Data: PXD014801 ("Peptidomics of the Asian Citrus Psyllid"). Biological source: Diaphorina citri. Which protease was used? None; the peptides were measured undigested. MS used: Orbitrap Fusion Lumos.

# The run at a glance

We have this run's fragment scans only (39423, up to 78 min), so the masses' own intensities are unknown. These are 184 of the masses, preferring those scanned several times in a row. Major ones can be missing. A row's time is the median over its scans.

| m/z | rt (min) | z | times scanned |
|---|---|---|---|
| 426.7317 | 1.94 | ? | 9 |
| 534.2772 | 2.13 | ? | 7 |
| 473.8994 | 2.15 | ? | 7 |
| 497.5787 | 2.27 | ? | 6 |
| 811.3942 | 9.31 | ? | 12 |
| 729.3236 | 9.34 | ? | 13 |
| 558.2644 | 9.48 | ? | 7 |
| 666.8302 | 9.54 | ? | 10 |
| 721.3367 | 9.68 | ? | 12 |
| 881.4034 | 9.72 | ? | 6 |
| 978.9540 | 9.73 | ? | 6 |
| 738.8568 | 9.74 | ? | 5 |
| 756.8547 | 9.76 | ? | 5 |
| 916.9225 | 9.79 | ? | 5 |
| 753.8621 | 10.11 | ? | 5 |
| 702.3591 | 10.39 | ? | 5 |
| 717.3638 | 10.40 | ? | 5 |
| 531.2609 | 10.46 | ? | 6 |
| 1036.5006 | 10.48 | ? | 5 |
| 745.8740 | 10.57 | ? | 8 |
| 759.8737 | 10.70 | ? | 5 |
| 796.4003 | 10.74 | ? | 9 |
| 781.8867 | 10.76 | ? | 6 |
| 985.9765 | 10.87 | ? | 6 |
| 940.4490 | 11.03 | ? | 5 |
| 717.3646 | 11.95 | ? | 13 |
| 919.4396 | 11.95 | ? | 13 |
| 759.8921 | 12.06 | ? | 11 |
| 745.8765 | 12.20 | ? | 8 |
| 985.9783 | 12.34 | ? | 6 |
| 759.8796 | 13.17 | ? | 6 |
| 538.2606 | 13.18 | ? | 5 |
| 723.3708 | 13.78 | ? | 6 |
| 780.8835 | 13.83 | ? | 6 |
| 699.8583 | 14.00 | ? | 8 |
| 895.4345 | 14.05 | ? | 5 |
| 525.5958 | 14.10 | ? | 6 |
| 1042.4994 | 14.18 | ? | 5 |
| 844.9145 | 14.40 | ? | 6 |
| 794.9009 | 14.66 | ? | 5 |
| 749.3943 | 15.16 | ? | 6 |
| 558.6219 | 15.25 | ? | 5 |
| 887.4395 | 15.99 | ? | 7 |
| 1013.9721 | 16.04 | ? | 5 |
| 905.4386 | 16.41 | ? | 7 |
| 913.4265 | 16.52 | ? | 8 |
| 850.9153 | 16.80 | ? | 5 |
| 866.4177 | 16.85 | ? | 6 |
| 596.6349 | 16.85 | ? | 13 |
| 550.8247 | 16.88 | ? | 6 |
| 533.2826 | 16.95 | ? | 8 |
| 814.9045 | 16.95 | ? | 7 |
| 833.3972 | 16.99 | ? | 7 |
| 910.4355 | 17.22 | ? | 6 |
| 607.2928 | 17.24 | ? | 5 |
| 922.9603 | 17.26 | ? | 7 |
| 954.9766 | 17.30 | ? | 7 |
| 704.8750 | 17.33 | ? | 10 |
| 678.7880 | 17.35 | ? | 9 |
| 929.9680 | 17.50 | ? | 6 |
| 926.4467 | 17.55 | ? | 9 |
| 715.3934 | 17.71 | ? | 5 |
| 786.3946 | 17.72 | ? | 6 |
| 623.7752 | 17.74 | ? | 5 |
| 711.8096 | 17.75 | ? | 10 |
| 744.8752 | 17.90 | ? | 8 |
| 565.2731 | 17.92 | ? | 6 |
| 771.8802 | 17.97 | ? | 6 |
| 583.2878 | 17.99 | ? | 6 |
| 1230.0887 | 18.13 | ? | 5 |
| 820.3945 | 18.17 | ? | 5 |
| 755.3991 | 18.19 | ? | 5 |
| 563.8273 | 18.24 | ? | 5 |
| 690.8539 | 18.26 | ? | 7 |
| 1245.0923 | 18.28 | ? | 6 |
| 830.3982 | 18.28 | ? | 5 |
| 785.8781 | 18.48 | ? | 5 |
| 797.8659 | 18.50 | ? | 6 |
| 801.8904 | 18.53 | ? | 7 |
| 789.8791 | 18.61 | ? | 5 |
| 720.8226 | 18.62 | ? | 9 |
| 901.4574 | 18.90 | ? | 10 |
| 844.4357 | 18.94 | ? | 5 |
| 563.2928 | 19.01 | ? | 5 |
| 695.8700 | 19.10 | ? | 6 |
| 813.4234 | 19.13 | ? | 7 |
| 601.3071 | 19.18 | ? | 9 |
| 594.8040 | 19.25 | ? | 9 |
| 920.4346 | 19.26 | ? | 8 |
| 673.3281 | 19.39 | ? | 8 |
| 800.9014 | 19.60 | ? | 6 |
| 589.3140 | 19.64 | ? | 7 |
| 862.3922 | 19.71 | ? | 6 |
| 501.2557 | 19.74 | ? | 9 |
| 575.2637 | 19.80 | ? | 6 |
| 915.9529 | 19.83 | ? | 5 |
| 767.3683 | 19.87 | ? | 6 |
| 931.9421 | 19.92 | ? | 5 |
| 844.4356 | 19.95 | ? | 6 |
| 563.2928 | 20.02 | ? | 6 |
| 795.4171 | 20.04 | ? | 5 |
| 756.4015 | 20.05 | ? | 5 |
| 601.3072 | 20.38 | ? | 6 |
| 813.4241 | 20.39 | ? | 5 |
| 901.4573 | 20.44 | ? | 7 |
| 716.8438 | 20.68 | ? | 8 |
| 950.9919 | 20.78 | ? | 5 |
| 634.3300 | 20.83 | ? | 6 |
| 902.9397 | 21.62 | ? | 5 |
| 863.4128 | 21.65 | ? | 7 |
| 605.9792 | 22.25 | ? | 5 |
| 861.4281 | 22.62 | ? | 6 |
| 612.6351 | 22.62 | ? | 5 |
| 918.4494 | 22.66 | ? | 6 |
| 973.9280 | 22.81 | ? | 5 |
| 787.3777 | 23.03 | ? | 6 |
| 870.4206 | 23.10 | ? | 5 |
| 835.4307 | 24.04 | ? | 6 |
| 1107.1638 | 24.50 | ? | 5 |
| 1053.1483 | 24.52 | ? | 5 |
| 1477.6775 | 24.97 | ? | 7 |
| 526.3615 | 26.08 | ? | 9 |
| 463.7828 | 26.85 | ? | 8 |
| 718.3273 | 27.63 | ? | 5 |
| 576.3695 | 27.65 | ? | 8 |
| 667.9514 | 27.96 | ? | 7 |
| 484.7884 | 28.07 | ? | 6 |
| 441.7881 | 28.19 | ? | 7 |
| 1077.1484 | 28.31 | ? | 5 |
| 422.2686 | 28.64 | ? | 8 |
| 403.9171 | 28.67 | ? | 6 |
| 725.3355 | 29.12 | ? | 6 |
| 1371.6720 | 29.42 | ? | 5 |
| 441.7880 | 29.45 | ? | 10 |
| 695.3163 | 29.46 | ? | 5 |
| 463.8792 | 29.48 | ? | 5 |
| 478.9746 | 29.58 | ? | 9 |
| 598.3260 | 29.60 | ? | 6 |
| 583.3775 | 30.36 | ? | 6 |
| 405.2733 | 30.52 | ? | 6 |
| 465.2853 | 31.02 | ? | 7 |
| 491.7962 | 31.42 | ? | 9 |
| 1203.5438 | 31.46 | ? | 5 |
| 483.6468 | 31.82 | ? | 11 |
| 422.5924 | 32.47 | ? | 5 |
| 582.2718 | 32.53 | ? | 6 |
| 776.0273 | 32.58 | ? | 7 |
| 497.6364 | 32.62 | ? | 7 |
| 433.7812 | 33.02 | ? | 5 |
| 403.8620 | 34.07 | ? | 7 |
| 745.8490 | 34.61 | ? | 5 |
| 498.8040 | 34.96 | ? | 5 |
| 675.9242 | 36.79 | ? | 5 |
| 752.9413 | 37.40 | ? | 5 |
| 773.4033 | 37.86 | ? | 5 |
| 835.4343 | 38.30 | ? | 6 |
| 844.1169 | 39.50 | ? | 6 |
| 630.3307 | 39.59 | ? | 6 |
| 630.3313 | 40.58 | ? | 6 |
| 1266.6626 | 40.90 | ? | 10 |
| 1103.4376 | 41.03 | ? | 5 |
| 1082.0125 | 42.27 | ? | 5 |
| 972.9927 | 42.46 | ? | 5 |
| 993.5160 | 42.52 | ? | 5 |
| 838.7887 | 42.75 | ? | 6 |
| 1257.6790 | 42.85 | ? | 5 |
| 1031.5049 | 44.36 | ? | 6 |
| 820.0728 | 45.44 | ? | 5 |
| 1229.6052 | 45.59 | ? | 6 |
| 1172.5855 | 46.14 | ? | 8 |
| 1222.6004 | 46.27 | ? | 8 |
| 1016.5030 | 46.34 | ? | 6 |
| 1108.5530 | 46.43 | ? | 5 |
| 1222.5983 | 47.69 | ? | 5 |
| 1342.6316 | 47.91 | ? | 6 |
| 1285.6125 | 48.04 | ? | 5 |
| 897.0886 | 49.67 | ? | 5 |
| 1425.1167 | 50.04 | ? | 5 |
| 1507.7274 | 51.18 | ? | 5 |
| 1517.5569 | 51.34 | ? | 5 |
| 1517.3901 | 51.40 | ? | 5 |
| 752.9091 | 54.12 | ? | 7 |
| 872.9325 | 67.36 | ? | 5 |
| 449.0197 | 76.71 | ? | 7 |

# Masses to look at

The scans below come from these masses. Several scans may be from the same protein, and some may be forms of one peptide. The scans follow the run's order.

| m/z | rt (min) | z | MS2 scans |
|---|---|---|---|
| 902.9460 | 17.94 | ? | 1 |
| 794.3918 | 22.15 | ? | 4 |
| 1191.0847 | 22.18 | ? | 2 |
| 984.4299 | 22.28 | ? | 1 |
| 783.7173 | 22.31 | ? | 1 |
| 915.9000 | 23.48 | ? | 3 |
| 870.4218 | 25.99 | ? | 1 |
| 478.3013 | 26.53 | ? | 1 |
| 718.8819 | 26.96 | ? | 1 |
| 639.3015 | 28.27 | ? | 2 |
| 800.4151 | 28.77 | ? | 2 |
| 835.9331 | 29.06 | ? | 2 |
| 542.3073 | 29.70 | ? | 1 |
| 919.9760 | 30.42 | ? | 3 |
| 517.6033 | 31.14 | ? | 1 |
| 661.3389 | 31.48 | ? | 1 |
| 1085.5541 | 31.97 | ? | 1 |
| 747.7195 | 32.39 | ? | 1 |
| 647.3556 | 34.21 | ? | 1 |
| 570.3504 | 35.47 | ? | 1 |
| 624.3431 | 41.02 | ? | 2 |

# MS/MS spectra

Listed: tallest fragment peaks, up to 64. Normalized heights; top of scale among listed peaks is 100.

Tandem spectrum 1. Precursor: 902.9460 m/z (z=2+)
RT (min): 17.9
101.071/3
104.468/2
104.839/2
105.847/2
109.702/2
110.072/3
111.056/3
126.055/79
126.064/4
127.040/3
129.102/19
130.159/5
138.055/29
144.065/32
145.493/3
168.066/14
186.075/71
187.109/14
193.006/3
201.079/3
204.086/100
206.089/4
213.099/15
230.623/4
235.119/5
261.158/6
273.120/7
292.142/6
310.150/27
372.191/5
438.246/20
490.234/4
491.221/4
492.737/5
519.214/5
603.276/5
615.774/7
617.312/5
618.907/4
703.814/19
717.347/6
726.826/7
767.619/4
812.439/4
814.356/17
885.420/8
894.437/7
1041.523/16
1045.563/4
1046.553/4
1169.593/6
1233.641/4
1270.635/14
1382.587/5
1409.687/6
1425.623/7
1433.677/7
Peptide call: VSGQYTQTQTSSVKPHG
Confidence in the match: high, 99%
Source protein: Protein lingerer-like (LOC103519259, A0A1S3DJZ2)
Labelled peaks:
310.150	y3
438.246	y4
1041.523	y10
213.099	y2
1270.635	y12
187.109	b2
894.437	precursor-NH3^2
1433.677	y13
273.120	int(SGQ)
1169.593	y11
292.142	y3-H2O
717.347	y13^2
372.191	b4
812.439	y8
110.072	imm H
101.071	imm Q

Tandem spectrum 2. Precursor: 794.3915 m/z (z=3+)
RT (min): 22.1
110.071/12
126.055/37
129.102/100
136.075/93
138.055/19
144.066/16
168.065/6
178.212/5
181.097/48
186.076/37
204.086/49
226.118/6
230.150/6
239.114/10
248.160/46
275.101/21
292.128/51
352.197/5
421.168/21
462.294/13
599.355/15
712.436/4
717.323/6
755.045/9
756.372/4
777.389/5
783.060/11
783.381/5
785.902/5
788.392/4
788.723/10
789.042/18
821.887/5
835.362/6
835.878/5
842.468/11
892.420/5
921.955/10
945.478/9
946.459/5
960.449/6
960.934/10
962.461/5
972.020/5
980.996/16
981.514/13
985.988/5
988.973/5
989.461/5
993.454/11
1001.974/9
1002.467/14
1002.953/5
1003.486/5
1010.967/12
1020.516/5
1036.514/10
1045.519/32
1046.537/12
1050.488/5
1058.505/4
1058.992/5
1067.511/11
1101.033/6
Peptide call: YQEANKLDGNGNGNGHIHTIKT
Confidence in the match: fairly high, 90%
Source protein: Neuropeptide CAP2b (A0A2U9PFP8)
Labelled peaks:
136.075	imm Y
292.128	b2
248.160	y2
1045.519	y20^2
421.168	b3
275.101	b2-NH3
980.996	y19^2
599.355	y5
1002.467	b9-NH3
462.294	y4
1010.967	b19^2
110.071	imm H
1067.511	b20^2
239.114	int(HT)
788.723	precursor-NH3^3
1036.514	y20-H2O^2
945.478	y18^2
1001.974	b19-H2O^2
835.362	b16^2
717.323	b6-NH3
1101.033	y21-NH3^2
230.150	y2-H2O
960.449	b18^2
352.197	int(IHT)
1058.992	b20-NH3^2
962.461	b8
1058.505	b20-H2O^2
712.436	y6
788.392	precursor-H2O^3

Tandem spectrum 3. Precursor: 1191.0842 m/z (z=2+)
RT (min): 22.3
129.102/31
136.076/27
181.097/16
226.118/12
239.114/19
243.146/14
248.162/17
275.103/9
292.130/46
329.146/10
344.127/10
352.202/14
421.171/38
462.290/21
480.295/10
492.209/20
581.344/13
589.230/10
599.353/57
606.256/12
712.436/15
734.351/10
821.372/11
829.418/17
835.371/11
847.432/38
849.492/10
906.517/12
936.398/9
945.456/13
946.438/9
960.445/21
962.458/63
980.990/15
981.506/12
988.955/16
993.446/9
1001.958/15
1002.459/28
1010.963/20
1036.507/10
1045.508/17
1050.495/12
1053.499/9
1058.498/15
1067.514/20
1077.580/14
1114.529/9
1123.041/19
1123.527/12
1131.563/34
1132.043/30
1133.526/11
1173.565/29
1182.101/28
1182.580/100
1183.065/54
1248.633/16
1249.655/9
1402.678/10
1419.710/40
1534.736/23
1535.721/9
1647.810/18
Same neutral mass as scan 2, in a different charge state and at about the same time. Shared peaks include scan 2's b19^2, b20^2, y2, y4, y5, y6, y19^2 and y20^2.
Peptide call: YQEANKLDGNGNGNGHIHTIKT
Confidence in the match: high, 99%
Source protein: Neuropeptide CAP2b (A0A2U9PFP8)
Labelled peaks:
1182.580	precursor-NH3^2
962.458	b8
599.353	y5
292.130	b2
1419.710	y14
847.432	b7
421.171	b3
1131.563	b21^2
1002.459	b9-NH3
136.076	imm Y
1534.736	y15
462.290	y4
960.445	b18^2
492.209	b4
1010.963	b19^2
1067.514	b20^2
1123.041	b21-NH3^2
239.114	int(HT)
1647.810	y16
829.418	b7-H2O
248.162	y2
1045.508	y20^2
1248.633	y12
980.990	y19^2
1001.958	b19-H2O^2
712.436	y6
1058.498	b20-H2O^2
1077.580	y10
243.146	int(NK)
581.344	y5-H2O
906.517	y8
606.256	b5
1133.526	b10
835.371	b16^2
734.351	b6
1036.507	y20-H2O^2
849.492	y7
480.295	int(HTIK)
329.146	int(QEA)
589.230	b5-NH3
1402.678	y14-NH3
275.103	b2-NH3

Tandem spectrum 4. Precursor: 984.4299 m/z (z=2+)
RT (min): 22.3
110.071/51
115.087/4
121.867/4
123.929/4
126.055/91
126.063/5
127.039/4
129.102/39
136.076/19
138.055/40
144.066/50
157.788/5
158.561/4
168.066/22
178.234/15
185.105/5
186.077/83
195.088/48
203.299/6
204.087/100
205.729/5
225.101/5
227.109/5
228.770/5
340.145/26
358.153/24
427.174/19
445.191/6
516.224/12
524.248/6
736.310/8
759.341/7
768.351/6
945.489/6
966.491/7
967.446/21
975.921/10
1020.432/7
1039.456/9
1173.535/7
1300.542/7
Peptide call: HGYSAGYSAGSYKGNQYSA
Confidence in the match: fairly high, 90%
Source protein: Protein lingerer-like (LOC103519259, A0A1S3DJZ2)
Labelled peaks:
110.071	imm H
195.088	b2
340.145	b3-H2O
358.153	b3
136.076	imm Y
427.174	b4-H2O
516.224	b5
975.921	precursor-NH3^2
736.310	b7
1020.432	b11-H2O
445.191	b4

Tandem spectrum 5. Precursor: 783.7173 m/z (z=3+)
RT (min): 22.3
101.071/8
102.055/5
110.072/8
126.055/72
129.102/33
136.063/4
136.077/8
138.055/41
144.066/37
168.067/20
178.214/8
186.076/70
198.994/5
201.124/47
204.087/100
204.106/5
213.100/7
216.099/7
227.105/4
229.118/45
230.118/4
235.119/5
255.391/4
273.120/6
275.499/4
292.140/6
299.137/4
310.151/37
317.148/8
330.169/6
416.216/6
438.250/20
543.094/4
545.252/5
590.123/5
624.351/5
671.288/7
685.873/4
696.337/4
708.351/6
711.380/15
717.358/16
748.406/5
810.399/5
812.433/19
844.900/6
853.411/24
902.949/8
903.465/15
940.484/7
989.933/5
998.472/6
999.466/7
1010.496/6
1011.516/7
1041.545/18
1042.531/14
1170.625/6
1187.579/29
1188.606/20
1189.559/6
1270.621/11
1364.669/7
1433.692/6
Against scan 1, this peptide measures about 544.25 Da heavier. The peaks in common include scan 1's y2, y3, y4, y8, y10, y12, y13 and y13^2.
Peptide call: VETSQVSGQYTQTQTSSVKPHG
Confidence in the match: high, 99%
Source protein: Protein lingerer-like (LOC103519259, A0A1S3DJZ2)
Labelled peaks:
201.124	a2
229.118	b2
310.151	y3
853.411	y16^2
438.250	y4
812.433	y8
1041.545	y10
717.358	y13^2
711.380	y7
1270.621	y12
317.148	int(TSQ)
110.072	imm H
101.071	imm Q
136.077	imm Y
902.949	y17^2
213.100	y2
940.484	y9
273.120	int(SGQ)
1010.496	y19^2
292.140	y3-H2O
844.900	y16-NH3^2
708.351	y13-H2O^2
1433.692	y13
416.216	int(TSQV)
330.169	b3
624.351	y6
102.055	imm E
545.252	b5
299.137	int(TSQ-H2O)

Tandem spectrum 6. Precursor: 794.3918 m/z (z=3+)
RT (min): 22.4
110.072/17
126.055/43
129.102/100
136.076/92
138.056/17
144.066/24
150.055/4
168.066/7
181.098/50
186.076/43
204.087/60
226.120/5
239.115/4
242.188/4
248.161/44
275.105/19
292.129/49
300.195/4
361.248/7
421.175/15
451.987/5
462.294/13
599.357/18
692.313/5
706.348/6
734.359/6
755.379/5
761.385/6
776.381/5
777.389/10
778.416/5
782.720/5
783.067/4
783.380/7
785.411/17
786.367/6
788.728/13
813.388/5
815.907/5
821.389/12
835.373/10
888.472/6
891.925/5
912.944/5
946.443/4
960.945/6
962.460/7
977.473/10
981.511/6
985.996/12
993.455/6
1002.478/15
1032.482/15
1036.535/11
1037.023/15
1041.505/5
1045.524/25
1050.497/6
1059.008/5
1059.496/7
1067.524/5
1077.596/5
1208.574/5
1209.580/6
The same neutral mass as scan 3, in a different charge state and at about the same time. Recurring here: scan 3's b8, b16^2, b20^2, y2, y4, y5, y10 and y20^2.
Peptide call: YQEANKLDGNGNGNGHIHTIKT
Confidence in the match: high, 99%
Source protein: Neuropeptide CAP2b (A0A2U9PFP8)
Labelled peaks:
136.076	imm Y
292.129	b2
248.161	y2
1045.524	y20^2
275.105	b2-NH3
599.357	y5
110.072	imm H
421.175	b3
1037.023	y20-NH3^2
1002.478	b9-NH3
788.728	precursor-NH3^3
462.294	y4
1036.535	y20-H2O^2
835.373	b16^2
361.248	y3
962.460	b8
888.472	y17^2
734.359	b6
1077.596	y10
1059.008	b20-NH3^2
891.925	b17^2
815.907	y16-NH3^2
1067.524	b20^2
239.115	int(HT)
242.188	int(KL)

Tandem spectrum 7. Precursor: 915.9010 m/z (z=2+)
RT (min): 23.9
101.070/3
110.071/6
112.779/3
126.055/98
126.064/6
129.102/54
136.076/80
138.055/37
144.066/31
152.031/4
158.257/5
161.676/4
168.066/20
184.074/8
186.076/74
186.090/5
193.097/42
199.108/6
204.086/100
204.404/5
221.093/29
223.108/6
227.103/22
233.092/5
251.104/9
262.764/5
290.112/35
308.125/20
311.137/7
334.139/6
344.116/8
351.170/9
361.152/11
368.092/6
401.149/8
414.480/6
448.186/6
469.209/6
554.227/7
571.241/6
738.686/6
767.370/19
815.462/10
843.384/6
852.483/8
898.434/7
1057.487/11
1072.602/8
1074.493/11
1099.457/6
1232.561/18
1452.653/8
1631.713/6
Peptide call: GYSAGYSAGSYKGNQYSA
Confidence in the match: fairly high, 90%
Source protein: Protein lingerer-like (LOC103519259, A0A1S3DJZ2)
Labelled peaks:
136.076	imm Y
193.097	a2
290.112	b3-H2O
221.093	b2
308.125	b3
767.370	y7
1232.561	y12
1074.493	y10
361.152	b4-H2O
1452.653	y14
101.070	imm Q

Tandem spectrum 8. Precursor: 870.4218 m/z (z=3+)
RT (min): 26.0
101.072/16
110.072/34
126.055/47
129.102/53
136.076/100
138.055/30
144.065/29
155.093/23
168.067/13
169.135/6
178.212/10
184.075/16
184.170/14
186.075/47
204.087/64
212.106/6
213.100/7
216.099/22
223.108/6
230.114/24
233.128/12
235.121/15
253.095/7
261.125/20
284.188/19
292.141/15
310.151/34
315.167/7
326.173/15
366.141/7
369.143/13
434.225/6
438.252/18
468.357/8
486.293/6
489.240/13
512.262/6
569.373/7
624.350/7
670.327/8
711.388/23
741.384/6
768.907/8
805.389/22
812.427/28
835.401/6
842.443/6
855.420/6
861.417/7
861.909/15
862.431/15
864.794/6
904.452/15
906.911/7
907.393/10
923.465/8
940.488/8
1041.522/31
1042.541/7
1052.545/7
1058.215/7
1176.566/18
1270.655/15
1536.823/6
Relative to scan 5, this peptide measures about 260.11 Da heavier. Recurring here: that scan's y2, y3, y4, y6, y7, y8, y9 and y10. Moved by the same mass: scan 5's b2 to 489.240 (b4 here).
Peptide call: YPVETSQVSGQYTQTQTSSVKPHG
Confidence in the match: high, 99%
Source protein: Protein lingerer-like (LOC103519259, A0A1S3DJZ2)
Labelled peaks:
136.076	imm Y
310.151	y3
110.072	imm H
1041.522	y10
812.427	y8
711.388	y7
805.389	b7
261.125	b2
438.252	y4
1176.566	b11
101.072	imm Q
904.452	b8
292.141	y3-H2O
326.173	int(PVE)
1270.655	y12
489.240	b4
233.128	a2
940.488	y9
923.465	y9-NH3
213.100	y2
624.350	y6
315.167	int(SQV)
512.262	y10-H2O^2

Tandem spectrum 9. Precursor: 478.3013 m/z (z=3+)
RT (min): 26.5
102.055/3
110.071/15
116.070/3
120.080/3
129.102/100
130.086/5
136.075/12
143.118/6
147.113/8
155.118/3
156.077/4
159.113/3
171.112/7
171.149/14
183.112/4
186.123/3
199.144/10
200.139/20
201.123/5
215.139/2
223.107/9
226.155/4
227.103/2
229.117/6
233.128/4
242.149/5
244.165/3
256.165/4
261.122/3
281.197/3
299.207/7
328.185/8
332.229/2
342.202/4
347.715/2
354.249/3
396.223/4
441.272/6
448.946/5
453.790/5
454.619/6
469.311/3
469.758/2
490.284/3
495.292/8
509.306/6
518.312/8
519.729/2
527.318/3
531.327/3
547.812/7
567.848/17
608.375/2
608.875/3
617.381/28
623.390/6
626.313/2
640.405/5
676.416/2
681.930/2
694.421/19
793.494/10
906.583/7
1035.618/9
Peptide call: AKVVELVAKYGKK
Confidence in the match: high, 99%
Source protein: Acyl-CoA-binding protein homolog 1 isoform X1 (LOC108253865, A0A1S4EPH8)
Labelled peaks:
129.102	y1-H2O
617.381	y11^2
200.139	b2
694.421	y6
567.848	y10^2
171.149	int(VV-CO)
136.075	imm Y
199.144	int(VV)
793.494	y7
1035.618	y9
328.185	int(VVE)
495.292	y4
147.113	y1
518.312	y9^2
906.583	y8
299.207	b3
171.112	int(VA)
143.118	int(VA-CO)
509.306	b5-H2O
623.390	y5
454.619	y12^3
229.117	int(VE)
441.272	int(VVEL)
640.405	b6
130.086	y1-NH3
453.790	y8^2
201.123	int(VE-CO)
342.202	int(VEL)
183.112	b2-NH3
102.055	imm E
186.123	int(GK)
608.875	y11-H2O^2 isotope
281.197	b3-H2O
527.318	b5
347.715	y6^2
608.375	y11-H2O^2
332.229	y3

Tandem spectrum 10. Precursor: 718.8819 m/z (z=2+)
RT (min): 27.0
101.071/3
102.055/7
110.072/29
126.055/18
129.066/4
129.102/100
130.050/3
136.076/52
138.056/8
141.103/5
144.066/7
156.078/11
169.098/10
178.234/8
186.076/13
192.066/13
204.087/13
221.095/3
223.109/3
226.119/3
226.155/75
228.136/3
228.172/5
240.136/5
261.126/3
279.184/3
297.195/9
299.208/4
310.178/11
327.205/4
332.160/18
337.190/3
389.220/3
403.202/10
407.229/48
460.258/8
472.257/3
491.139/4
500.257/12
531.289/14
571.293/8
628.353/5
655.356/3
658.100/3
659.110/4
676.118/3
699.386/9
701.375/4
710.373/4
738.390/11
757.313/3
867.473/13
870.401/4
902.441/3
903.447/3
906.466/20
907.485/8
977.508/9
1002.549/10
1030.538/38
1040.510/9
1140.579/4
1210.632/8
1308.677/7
Peptide call: KPAYAPAPAYPKY
Confidence in the match: high, 99%
Source protein: LOW QUALITY PROTEIN: cuticle protein 19.8-like (LOC103504905, A0A3Q0IIW2)
Labelled peaks:
226.155	b2
136.076	imm Y
407.229	y3
1030.538	b10
906.466	y8
332.160	int(PAY)
531.289	b5
867.473	b9
500.257	int(PAYAP)
738.390	y6
310.178	y2
169.098	int(PA)
1002.549	a10
403.202	int(PAYA)
699.386	b7
297.195	b3
977.508	y9
460.258	b4
571.293	int(PAYAPA)
1308.677	y12
240.136	int(APA)
141.103	int(PA-CO)
628.353	b6
710.373	precursor-NH3^2
1140.579	y10
279.184	b3-H2O
389.220	y3-H2O
337.190	int(APAP)
261.126	int(YP)

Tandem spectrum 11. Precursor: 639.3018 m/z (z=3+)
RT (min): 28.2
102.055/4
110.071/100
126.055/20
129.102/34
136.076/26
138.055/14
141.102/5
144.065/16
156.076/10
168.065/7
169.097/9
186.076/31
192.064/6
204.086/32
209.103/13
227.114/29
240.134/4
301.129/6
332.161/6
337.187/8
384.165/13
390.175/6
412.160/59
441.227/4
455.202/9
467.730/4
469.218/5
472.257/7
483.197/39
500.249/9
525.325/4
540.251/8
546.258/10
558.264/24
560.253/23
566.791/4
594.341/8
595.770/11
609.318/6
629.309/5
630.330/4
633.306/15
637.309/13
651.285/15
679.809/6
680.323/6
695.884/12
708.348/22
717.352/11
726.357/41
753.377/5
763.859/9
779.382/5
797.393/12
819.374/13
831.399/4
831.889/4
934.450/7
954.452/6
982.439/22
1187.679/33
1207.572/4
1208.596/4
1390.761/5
Peptide call: [-17.0265]-QYHAPAPAYHAPAPAYHA
Confidence in the match: high, 99%
Source protein: LOW QUALITY PROTEIN: cuticle protein 19.8-like (LOC103504905, A0A3Q0IIW2)
Labelled peaks:
110.071	imm H
412.160	b3
726.357	y7
483.197	b4
227.114	y2
136.076	imm Y
558.264	y5
560.253	b10^2
982.439	b9
633.306	y12^2
651.285	b6
384.165	a3
637.309	int(PAPAYH)
819.374	b8
209.103	y2-H2O
797.393	y8
717.352	y14^2
595.770	b11^2
169.097	int(AP)
500.249	int(PAPAY)
455.202	a4
763.859	b15^2
540.251	int(PAYHA)
337.187	int(APAP)
934.450	y9
332.161	int(PAY)
390.175	y3
301.129	int(YH)
679.809	b13^2
141.102	int(AP-CO)
629.309	y6
469.218	int(YHAP)
240.134	int(APA)
467.730	y9^2

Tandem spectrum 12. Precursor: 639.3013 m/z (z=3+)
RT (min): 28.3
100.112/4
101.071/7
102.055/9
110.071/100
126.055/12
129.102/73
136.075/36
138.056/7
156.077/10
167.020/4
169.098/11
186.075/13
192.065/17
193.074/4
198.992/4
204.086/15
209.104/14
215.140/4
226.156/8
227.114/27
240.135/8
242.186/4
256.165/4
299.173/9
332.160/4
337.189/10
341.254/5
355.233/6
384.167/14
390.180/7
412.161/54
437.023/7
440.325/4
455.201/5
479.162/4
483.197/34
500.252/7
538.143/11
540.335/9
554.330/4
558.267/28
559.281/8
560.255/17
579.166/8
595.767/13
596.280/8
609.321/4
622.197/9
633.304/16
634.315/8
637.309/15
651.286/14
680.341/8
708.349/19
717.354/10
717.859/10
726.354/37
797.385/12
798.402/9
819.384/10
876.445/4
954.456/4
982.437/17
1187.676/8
The same precursor as scan 11 and at about the same time. Shared peaks include that scan's b11^2, y2, y3, y5, y7, y8, y12^2 and y14^2.
Peptide call: [-17.0265]-QYHAPAPAYHAPAPAYHA
Confidence in the match: high, 99%
Source protein: LOW QUALITY PROTEIN: cuticle protein 19.8-like (LOC103504905, A0A3Q0IIW2)
Labelled peaks:
110.071	imm H
412.161	b3
726.354	y7
136.075	imm Y
483.197	b4
558.267	y5
227.114	y2
560.255	b10^2
982.437	b9
633.304	y12^2
637.309	int(PAPAYH)
384.167	a3
209.104	y2-H2O
651.286	b6
595.767	b11^2
797.385	y8
169.098	int(AP)
717.859	y14^2 isotope
819.384	b8
717.354	y14^2
240.135	int(APA)
390.180	y3
101.071	imm Q
500.252	int(PAPAY)
455.201	a4
332.160	int(PAY)

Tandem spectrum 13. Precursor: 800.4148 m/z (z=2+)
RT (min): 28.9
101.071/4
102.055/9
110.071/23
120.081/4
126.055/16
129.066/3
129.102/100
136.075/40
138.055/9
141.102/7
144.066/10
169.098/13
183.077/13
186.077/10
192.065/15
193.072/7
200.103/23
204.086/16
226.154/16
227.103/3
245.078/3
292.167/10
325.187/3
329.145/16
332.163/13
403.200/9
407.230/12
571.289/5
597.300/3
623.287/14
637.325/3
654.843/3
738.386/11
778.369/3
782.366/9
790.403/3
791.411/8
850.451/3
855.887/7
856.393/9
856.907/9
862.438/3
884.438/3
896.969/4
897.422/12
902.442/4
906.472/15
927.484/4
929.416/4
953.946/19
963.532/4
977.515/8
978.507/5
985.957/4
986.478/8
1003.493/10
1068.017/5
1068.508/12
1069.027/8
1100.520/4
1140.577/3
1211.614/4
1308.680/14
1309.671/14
Relative to scan 10, this peptide measures about 163.07 Da heavier. Recurring here: scan 10's y3, y6, y8, y9, y10 and y12. Shifted by that mass: scan 10's b6 to 791.411 (b7 here), b7 to 862.438 (b8 here).
Peptide call: YKPAYAPAPAYPKY
Confidence in the match: high, 99%
Source protein: LOW QUALITY PROTEIN: cuticle protein 19.8-like (LOC103504905, A0A3Q0IIW2)
Labelled peaks:
136.075	imm Y
906.472	y8
1308.680	y12
332.163	int(PAY)
407.230	y3
738.386	y6
292.167	b2
403.200	int(PAYA)
791.411	b7
977.515	y9
571.289	int(PAYAPA)
1211.614	y11
1140.577	y10
862.438	b8
637.325	b12-NH3^2
597.300	b11^2
654.843	y12^2

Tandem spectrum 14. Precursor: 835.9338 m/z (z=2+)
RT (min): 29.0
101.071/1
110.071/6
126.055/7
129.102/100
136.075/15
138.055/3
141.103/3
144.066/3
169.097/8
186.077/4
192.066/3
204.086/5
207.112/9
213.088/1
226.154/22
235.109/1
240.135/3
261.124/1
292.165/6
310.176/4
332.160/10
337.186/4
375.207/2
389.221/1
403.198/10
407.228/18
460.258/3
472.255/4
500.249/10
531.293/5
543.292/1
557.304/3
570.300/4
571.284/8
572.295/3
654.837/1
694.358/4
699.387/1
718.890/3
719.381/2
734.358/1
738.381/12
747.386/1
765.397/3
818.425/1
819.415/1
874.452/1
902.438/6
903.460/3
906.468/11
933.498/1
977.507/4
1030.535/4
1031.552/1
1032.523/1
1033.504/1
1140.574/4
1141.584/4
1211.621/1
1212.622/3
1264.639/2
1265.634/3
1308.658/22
Against scan 13, this peptide measures about 71.04 Da heavier. The peaks in common include that scan's y3, y6, y8, y9, y10, y11, y12 and y12^2.
Peptide call: AYKPAYAPAPAYPKY
Confidence in the match: high, 99%
Source protein: LOW QUALITY PROTEIN: cuticle protein 19.8-like (LOC103504905, A0A3Q0IIW2)
Labelled peaks:
1308.658	y12
407.228	y3
136.075	imm Y
738.381	y6
906.468	y8
332.160	int(PAY)
500.249	int(PAYAP)
403.198	int(PAYA)
207.112	a2
292.165	y2-H2O
531.293	b5
977.507	y9
310.176	y2
1030.535	b10
337.186	int(APAP)
1141.584	y10 isotope
570.300	y4
1140.574	y10
694.358	b6
460.258	b4
718.890	y13^2
765.397	b7
1265.634	b12 isotope
240.135	int(APA)
1264.639	b12
389.221	y3-H2O
1211.621	y11
933.498	b9
654.837	y12^2
747.386	b7-H2O
235.109	b2

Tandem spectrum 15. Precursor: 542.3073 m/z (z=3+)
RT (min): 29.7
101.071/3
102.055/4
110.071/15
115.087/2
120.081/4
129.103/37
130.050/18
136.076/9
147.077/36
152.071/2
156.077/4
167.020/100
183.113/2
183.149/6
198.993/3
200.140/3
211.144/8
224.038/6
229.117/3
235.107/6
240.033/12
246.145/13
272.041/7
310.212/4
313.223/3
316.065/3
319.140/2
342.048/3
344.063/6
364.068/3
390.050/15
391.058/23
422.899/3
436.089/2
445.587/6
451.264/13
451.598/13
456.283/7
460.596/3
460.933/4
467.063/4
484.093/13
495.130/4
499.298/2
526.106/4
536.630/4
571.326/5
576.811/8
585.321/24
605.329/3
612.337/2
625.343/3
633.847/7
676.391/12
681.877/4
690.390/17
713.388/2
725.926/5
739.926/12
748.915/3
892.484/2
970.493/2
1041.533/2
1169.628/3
Peptide call: KALYEKGELHPLVQ
Confidence in the match: high, 99%
Source protein: Glutaredoxin-2, mitochondrial (LOC103505055, A0A1S4E6Y6)
Labelled peaks:
147.077	y1
585.321	b10^2
130.050	y1-NH3
690.390	b12^2
110.071	imm H
246.145	y2
739.926	b13^2
136.076	imm Y
576.811	b10-NH3^2
456.283	y4
633.847	b11^2
310.212	int(PLV)
681.877	b12-NH3^2
102.055	imm E
536.630	precursor-NH3^3
748.915	y13^2
1169.628	b10
313.223	b3
200.140	b2
605.329	b5
625.343	b11-NH3^2
101.071	imm Q
229.117	y2-NH3
892.484	y8
183.113	b2-NH3
713.388	y12^2

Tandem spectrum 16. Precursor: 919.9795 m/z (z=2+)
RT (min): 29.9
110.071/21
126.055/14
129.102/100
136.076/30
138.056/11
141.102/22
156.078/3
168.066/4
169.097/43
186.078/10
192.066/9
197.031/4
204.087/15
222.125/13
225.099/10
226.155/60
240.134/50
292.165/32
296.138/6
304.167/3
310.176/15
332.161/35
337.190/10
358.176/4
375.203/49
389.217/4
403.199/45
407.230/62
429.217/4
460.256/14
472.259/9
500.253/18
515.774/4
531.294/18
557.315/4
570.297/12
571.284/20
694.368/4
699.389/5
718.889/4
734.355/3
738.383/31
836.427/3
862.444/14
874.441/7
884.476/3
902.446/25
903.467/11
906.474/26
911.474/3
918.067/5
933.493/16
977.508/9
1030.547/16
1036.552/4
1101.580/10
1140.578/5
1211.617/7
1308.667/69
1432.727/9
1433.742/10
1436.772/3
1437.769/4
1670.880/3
Compared with scan 14, this peptide measures about 168.09 Da heavier. Shared peaks include scan 14's y4, y6, y8, y9, y10, y11, y12 and y13^2. Moved by the same mass: scan 14's b2 to 403.199 (b4 here), b5 to 699.389 (b7 here), b6 to 862.444 (b8 here), b7 to 933.493 (b9 here), b9 to 1101.580 (b11 here).
Peptide call: APAYKPAYAPAPAYPKY
Confidence in the match: high, 99%
Source protein: LOW QUALITY PROTEIN: cuticle protein 19.8-like (LOC103504905, A0A3Q0IIW2)
Labelled peaks:
1308.667	y12
407.230	y3
226.155	int(KP)
240.134	b3
375.203	a4
403.199	b4
169.097	b2
332.161	int(PAY)
292.165	y2-H2O
738.383	y6
136.076	imm Y
906.474	y8
141.102	a2
531.294	b5
500.253	int(PAYAP)
1030.547	b10
933.493	b9
310.176	y2
460.256	int(PAYK)
862.444	b8
222.125	b3-H2O
570.297	y4
1101.580	b11
1433.742	b14 isotope
337.190	int(APAP)
977.508	y9
1432.727	b14
1211.617	y11
1140.578	y10
699.389	b7
389.217	y3-H2O
429.217	int(PAYP)
718.889	y13^2
515.774	b10^2
1437.769	y13 isotope
1670.880	y15
1436.772	y13
884.476	y16^2
911.474	precursor-NH3^2

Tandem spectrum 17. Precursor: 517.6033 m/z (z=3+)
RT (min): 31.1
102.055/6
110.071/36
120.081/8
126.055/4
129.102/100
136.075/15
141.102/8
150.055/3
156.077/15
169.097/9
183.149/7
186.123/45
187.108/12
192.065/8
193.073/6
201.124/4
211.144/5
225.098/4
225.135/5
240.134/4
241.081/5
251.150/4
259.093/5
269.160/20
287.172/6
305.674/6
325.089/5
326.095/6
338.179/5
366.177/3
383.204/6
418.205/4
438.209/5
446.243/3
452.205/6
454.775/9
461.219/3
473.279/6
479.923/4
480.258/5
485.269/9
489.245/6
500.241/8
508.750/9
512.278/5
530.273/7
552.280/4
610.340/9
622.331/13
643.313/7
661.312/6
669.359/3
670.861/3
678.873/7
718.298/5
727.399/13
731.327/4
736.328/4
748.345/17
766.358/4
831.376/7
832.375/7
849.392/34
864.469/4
Peptide call: not identified

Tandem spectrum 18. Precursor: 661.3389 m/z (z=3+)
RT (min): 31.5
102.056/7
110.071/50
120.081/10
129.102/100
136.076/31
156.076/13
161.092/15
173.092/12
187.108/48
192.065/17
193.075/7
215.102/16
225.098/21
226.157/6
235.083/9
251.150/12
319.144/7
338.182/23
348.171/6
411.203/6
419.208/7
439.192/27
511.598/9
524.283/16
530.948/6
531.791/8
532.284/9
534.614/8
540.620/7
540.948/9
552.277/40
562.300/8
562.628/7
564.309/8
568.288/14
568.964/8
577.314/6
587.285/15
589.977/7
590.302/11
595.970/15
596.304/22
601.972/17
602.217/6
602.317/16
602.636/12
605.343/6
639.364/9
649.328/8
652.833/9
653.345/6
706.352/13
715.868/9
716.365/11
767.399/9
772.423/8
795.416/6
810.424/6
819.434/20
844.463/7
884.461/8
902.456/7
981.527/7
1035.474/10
Peptide call: DVSHLPGIKDAYVHSTTAA
Confidence in the match: high, 99%
Source protein: Protein lingerer-like (LOC103519259, A0A1S3DJZ2)
Labelled peaks:
110.071	imm H
187.108	a2
552.277	b5
136.076	imm Y
439.192	b4
338.182	int(SHL)
819.434	b8
524.283	a5
215.102	b2
161.092	y2
587.285	y6
706.352	b7
716.365	y14^2 isotope
1035.474	y10
715.868	y14^2
649.328	b6
531.791	b10^2
884.461	y17^2
589.977	y17^3
902.456	b17-H2O^2
810.424	b15^2

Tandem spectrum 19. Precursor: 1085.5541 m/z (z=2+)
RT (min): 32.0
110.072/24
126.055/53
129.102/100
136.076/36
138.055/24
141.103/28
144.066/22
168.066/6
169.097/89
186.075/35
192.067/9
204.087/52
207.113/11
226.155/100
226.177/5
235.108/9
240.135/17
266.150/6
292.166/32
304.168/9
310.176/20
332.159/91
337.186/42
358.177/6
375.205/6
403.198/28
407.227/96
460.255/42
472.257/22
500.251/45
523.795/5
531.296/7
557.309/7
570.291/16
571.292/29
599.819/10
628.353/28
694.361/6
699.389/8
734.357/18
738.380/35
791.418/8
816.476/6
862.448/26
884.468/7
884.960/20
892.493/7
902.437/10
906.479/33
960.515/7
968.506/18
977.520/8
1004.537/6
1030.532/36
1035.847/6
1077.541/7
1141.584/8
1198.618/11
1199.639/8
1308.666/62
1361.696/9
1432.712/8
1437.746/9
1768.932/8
Relative to scan 16, the neutral mass is about 331.15 Da heavier. Recurring here: that scan's y2, y3, y4, y6, y8, y9, y12 and y16^2. Shifted by that mass: that scan's b2 to 500.251 (b5 here), b3 to 571.292 (b6 here), b4 to 734.357 (b7 here), b5 to 862.448 (b8 here), b7 to 1030.532 (b10 here).
Peptide call: YPAAPAYKPAYAPAPAYPKY
Confidence in the match: fairly high, 95%
Source protein: LOW QUALITY PROTEIN: cuticle protein 19.8-like (LOC103504905, A0A3Q0IIW2)
Labelled peaks:
407.227	y3
332.159	b3
1308.666	y12
500.251	b5
337.186	int(PAAP)
460.255	int(PAYK)
136.076	imm Y
1030.532	b10
738.380	y6
906.479	y8
292.166	y2-H2O
571.292	b6
403.198	b4
862.448	b8
472.257	a5
310.176	y2
734.357	b7
240.135	int(PAA)
570.291	y4
304.168	a3
1361.696	b13
977.520	y9
1432.712	b14
884.468	y16^2
557.309	int(PAYKP)
375.205	a4
266.150	int(PAP)

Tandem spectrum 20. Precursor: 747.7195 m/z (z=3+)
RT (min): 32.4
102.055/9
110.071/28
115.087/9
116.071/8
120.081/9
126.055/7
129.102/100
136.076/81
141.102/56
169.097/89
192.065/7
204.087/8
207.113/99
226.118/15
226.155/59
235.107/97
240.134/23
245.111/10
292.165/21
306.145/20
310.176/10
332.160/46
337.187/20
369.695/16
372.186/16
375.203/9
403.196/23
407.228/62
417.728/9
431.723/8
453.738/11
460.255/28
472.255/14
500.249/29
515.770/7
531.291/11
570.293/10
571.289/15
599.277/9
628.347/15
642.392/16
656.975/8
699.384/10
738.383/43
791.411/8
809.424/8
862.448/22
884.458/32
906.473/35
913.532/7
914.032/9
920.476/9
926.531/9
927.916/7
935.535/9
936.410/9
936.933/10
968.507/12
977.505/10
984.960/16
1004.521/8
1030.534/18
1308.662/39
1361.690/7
Relative to scan 19, the neutral mass is about 71.04 Da heavier. Shared peaks include scan 19's y2, y3, y4, y6, y8, y9, y12 and y16^2. Moved by the same mass: scan 19's b3 to 403.196 (b4 here), b5 to 571.289 (b6 here).
Peptide call: AYPAAPAYKPAYAPAPAYPKY
Confidence in the match: high, 99%
Source protein: LOW QUALITY PROTEIN: cuticle protein 19.8-like (LOC103504905, A0A3Q0IIW2)
Labelled peaks:
207.113	a2
235.107	b2
169.097	int(PA)
136.076	imm Y
407.228	y3
226.155	int(KP)
141.102	int(PA-CO)
332.160	b3
738.383	y6
1308.662	y12
906.473	y8
884.458	y16^2
500.249	int(PAYAP)
460.255	int(PAYK)
240.134	int(PAA)
403.196	b4
292.165	y2-H2O
306.145	int(AYA)
337.187	int(PAAP)
1030.534	b10
369.695	y6^2
571.289	b6
628.347	int(PAYKPA)
453.738	y8^2
977.505	y9
570.293	y4
310.176	y2
375.203	a4
809.424	y7
515.770	b10^2

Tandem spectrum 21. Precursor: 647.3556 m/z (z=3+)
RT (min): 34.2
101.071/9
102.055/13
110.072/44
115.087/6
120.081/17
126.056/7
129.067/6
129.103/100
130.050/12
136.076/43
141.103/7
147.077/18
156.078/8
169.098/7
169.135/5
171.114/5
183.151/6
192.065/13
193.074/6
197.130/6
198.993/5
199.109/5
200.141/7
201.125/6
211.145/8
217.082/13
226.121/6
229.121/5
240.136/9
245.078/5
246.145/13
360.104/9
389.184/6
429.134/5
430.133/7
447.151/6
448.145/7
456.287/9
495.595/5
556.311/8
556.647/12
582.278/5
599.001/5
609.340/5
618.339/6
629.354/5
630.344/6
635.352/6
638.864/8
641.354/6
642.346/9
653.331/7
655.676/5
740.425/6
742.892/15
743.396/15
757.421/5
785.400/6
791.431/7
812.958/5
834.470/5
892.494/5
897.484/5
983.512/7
Against scan 15, the neutral mass is about 315.14 Da heavier. The peaks in common include scan 15's y1, y2, y4 and y8. Moved by the same mass, divided by the ion's charge: that scan's b10^2 to 742.892 (b13^2 here).
Peptide call: TDVKALYEKGELHPLVQ
Confidence in the match: fairly high, 90%
Source protein: Glutaredoxin-2, mitochondrial (LOC103505055, A0A1S4E6Y6)
Labelled peaks:
110.072	imm H
136.076	imm Y
147.077	y1
743.396	b13^2 isotope
742.892	b13^2
102.055	imm E
217.082	b2
246.145	y2
130.050	y1-NH3
456.287	y4
101.071	imm Q
791.431	b7
129.067	y1-H2O
641.354	precursor-H2O^3
229.121	y2-NH3
892.494	y8
812.958	y14^2

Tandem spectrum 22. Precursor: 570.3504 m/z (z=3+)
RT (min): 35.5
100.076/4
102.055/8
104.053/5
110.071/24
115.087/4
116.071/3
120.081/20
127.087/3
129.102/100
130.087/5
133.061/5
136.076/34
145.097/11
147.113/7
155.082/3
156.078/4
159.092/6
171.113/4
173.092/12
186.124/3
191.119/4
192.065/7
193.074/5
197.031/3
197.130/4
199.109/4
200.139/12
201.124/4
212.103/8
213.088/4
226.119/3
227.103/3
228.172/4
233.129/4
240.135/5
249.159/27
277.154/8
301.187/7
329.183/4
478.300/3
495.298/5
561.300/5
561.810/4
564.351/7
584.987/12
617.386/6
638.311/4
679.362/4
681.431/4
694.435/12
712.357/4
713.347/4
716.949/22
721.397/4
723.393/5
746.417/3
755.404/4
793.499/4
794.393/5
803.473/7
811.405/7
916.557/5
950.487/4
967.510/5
Against scan 9, the neutral mass is about 276.15 Da heavier. The peaks in common include that scan's y1, y4, y6, y7 and y11^2. Shifted by that mass: that scan's b5 to 803.473 (b7 here), b6 to 916.557 (b8 here).
Peptide call: YIAKVVELVAKYGKK
Confidence in the match: high, 99%
Source protein: Acyl-CoA-binding protein homolog 1 isoform X1 (LOC108253865, A0A1S4EPH8)
Labelled peaks:
129.102	y1-H2O
136.076	imm Y
249.159	a2
716.949	y13^2
694.435	y6
277.154	b2
102.055	imm E
564.351	precursor-H2O^3
147.113	y1
803.473	b7
617.386	y11^2
495.298	y4
130.087	y1-NH3
916.557	b8
793.499	y7
681.431	y12^2

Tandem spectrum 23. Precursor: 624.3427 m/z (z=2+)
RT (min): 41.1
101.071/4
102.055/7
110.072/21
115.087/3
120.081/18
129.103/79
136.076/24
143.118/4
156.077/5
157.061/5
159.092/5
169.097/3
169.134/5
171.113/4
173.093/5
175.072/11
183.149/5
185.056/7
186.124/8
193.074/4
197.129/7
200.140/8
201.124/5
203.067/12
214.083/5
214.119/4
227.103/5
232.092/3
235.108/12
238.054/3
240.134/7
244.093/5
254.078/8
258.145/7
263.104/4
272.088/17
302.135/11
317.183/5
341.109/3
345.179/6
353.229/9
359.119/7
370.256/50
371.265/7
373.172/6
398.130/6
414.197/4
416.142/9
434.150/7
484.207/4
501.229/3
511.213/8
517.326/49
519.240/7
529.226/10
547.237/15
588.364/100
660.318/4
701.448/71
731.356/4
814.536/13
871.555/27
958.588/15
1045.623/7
Peptide call: DSSSGLIAFPRV-[-0.9840]
Confidence in the match: high, 99%
Source protein: Neuropeptide CAP2b (A0A2U9PFP8)
Labelled peaks:
588.364	y5
701.448	y6
370.256	y3
517.326	y4
871.555	y8
120.081	imm F
272.088	b3-H2O
547.237	b6
958.588	y9
814.536	y7
203.067	b2
175.072	a2
529.226	b6-H2O
353.229	y3-NH3
416.142	b5-H2O
519.240	a6
240.134	int(SGL-H2O)
258.145	int(SGL)
359.119	b4-H2O
1045.623	y10
434.150	b5
185.056	b2-H2O
345.179	int(SSGL)
214.083	int(SSG-H2O)
171.113	int(GL)
731.356	b8
660.318	b7
143.118	int(GL-CO)
232.092	int(SSG)

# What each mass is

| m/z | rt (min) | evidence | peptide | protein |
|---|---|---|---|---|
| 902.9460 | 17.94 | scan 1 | VSGQYTQTQTSSVKPHG | Protein lingerer-like (A0A1S3DJZ2) |
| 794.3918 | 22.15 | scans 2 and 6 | YQEANKLDGNGNGNGHIHTIKT | Neuropeptide CAP2b (A0A2U9PFP8) |
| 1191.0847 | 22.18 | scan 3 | YQEANKLDGNGNGNGHIHTIKT | Neuropeptide CAP2b (A0A2U9PFP8) |
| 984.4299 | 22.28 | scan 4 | HGYSAGYSAGSYKGNQYSA | Protein lingerer-like (A0A1S3DJZ2) |
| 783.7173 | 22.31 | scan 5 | VETSQVSGQYTQTQTSSVKPHG | Protein lingerer-like (A0A1S3DJZ2) |
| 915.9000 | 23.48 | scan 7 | GYSAGYSAGSYKGNQYSA | Protein lingerer-like (A0A1S3DJZ2) |
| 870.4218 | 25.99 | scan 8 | YPVETSQVSGQYTQTQTSSVKPHG | Protein lingerer-like (A0A1S3DJZ2) |
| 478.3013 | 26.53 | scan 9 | AKVVELVAKYGKK | Acyl-CoA-binding protein homolog 1 isoform X1 (A0A1S4EPH8) |
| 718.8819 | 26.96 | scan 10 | KPAYAPAPAYPKY | LOW QUALITY PROTEIN: cuticle protein 19.8-like (A0A3Q0IIW2) |
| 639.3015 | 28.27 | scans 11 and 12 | [-17.0265]-QYHAPAPAYHAPAPAYHA | LOW QUALITY PROTEIN: cuticle protein 19.8-like (A0A3Q0IIW2) |
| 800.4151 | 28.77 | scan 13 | YKPAYAPAPAYPKY | LOW QUALITY PROTEIN: cuticle protein 19.8-like (A0A3Q0IIW2) |
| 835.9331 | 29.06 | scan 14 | AYKPAYAPAPAYPKY | LOW QUALITY PROTEIN: cuticle protein 19.8-like (A0A3Q0IIW2) |
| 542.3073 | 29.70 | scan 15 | KALYEKGELHPLVQ | Glutaredoxin-2, mitochondrial (A0A1S4E6Y6) |
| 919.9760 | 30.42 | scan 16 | APAYKPAYAPAPAYPKY | LOW QUALITY PROTEIN: cuticle protein 19.8-like (A0A3Q0IIW2) |
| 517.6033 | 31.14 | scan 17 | unlabelled | - |
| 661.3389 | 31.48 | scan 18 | DVSHLPGIKDAYVHSTTAA | Protein lingerer-like (A0A1S3DJZ2) |
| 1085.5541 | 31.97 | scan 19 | YPAAPAYKPAYAPAPAYPKY | LOW QUALITY PROTEIN: cuticle protein 19.8-like (A0A3Q0IIW2) |
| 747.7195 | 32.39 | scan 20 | AYPAAPAYKPAYAPAPAYPKY | LOW QUALITY PROTEIN: cuticle protein 19.8-like (A0A3Q0IIW2) |
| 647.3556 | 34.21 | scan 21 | TDVKALYEKGELHPLVQ | Glutaredoxin-2, mitochondrial (A0A1S4E6Y6) |
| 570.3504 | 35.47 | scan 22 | YIAKVVELVAKYGKK | Acyl-CoA-binding protein homolog 1 isoform X1 (A0A1S4EPH8) |
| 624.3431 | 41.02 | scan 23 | DSSSGLIAFPRV-[-0.9840] | Neuropeptide CAP2b (A0A2U9PFP8) |

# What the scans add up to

- Scans 1, 4, 5, 7, 8 and 18: 6 peptides of Protein lingerer-like (LOC103519259, A0A1S3DJZ2). These scans cover residues 19-37 and 255-295 of its 311 residues.
- Scans 2, 3, 6 and 23: 2 peptides of Neuropeptide CAP2b (A0A2U9PFP8). These scans cover residues 30-51 and 54-65 of its 189 residues.
- Scans 9 and 22: 2 peptides of Acyl-CoA-binding protein homolog 1 isoform X1 (LOC108253865, A0A1S4EPH8). These scans cover residues 74-88 of its 88 residues.
- Scans 10, 11, 12, 13, 14, 16, 19 and 20: 7 peptides of LOW QUALITY PROTEIN: cuticle protein 19.8-like (LOC103504905, A0A3Q0IIW2). These scans cover residues 205-222 and 296-316 of its 333 residues.
- Scans 15 and 21: 2 peptides of Glutaredoxin-2, mitochondrial (LOC103505055, A0A1S4E6Y6). These scans cover residues 106-122 of its 122 residues.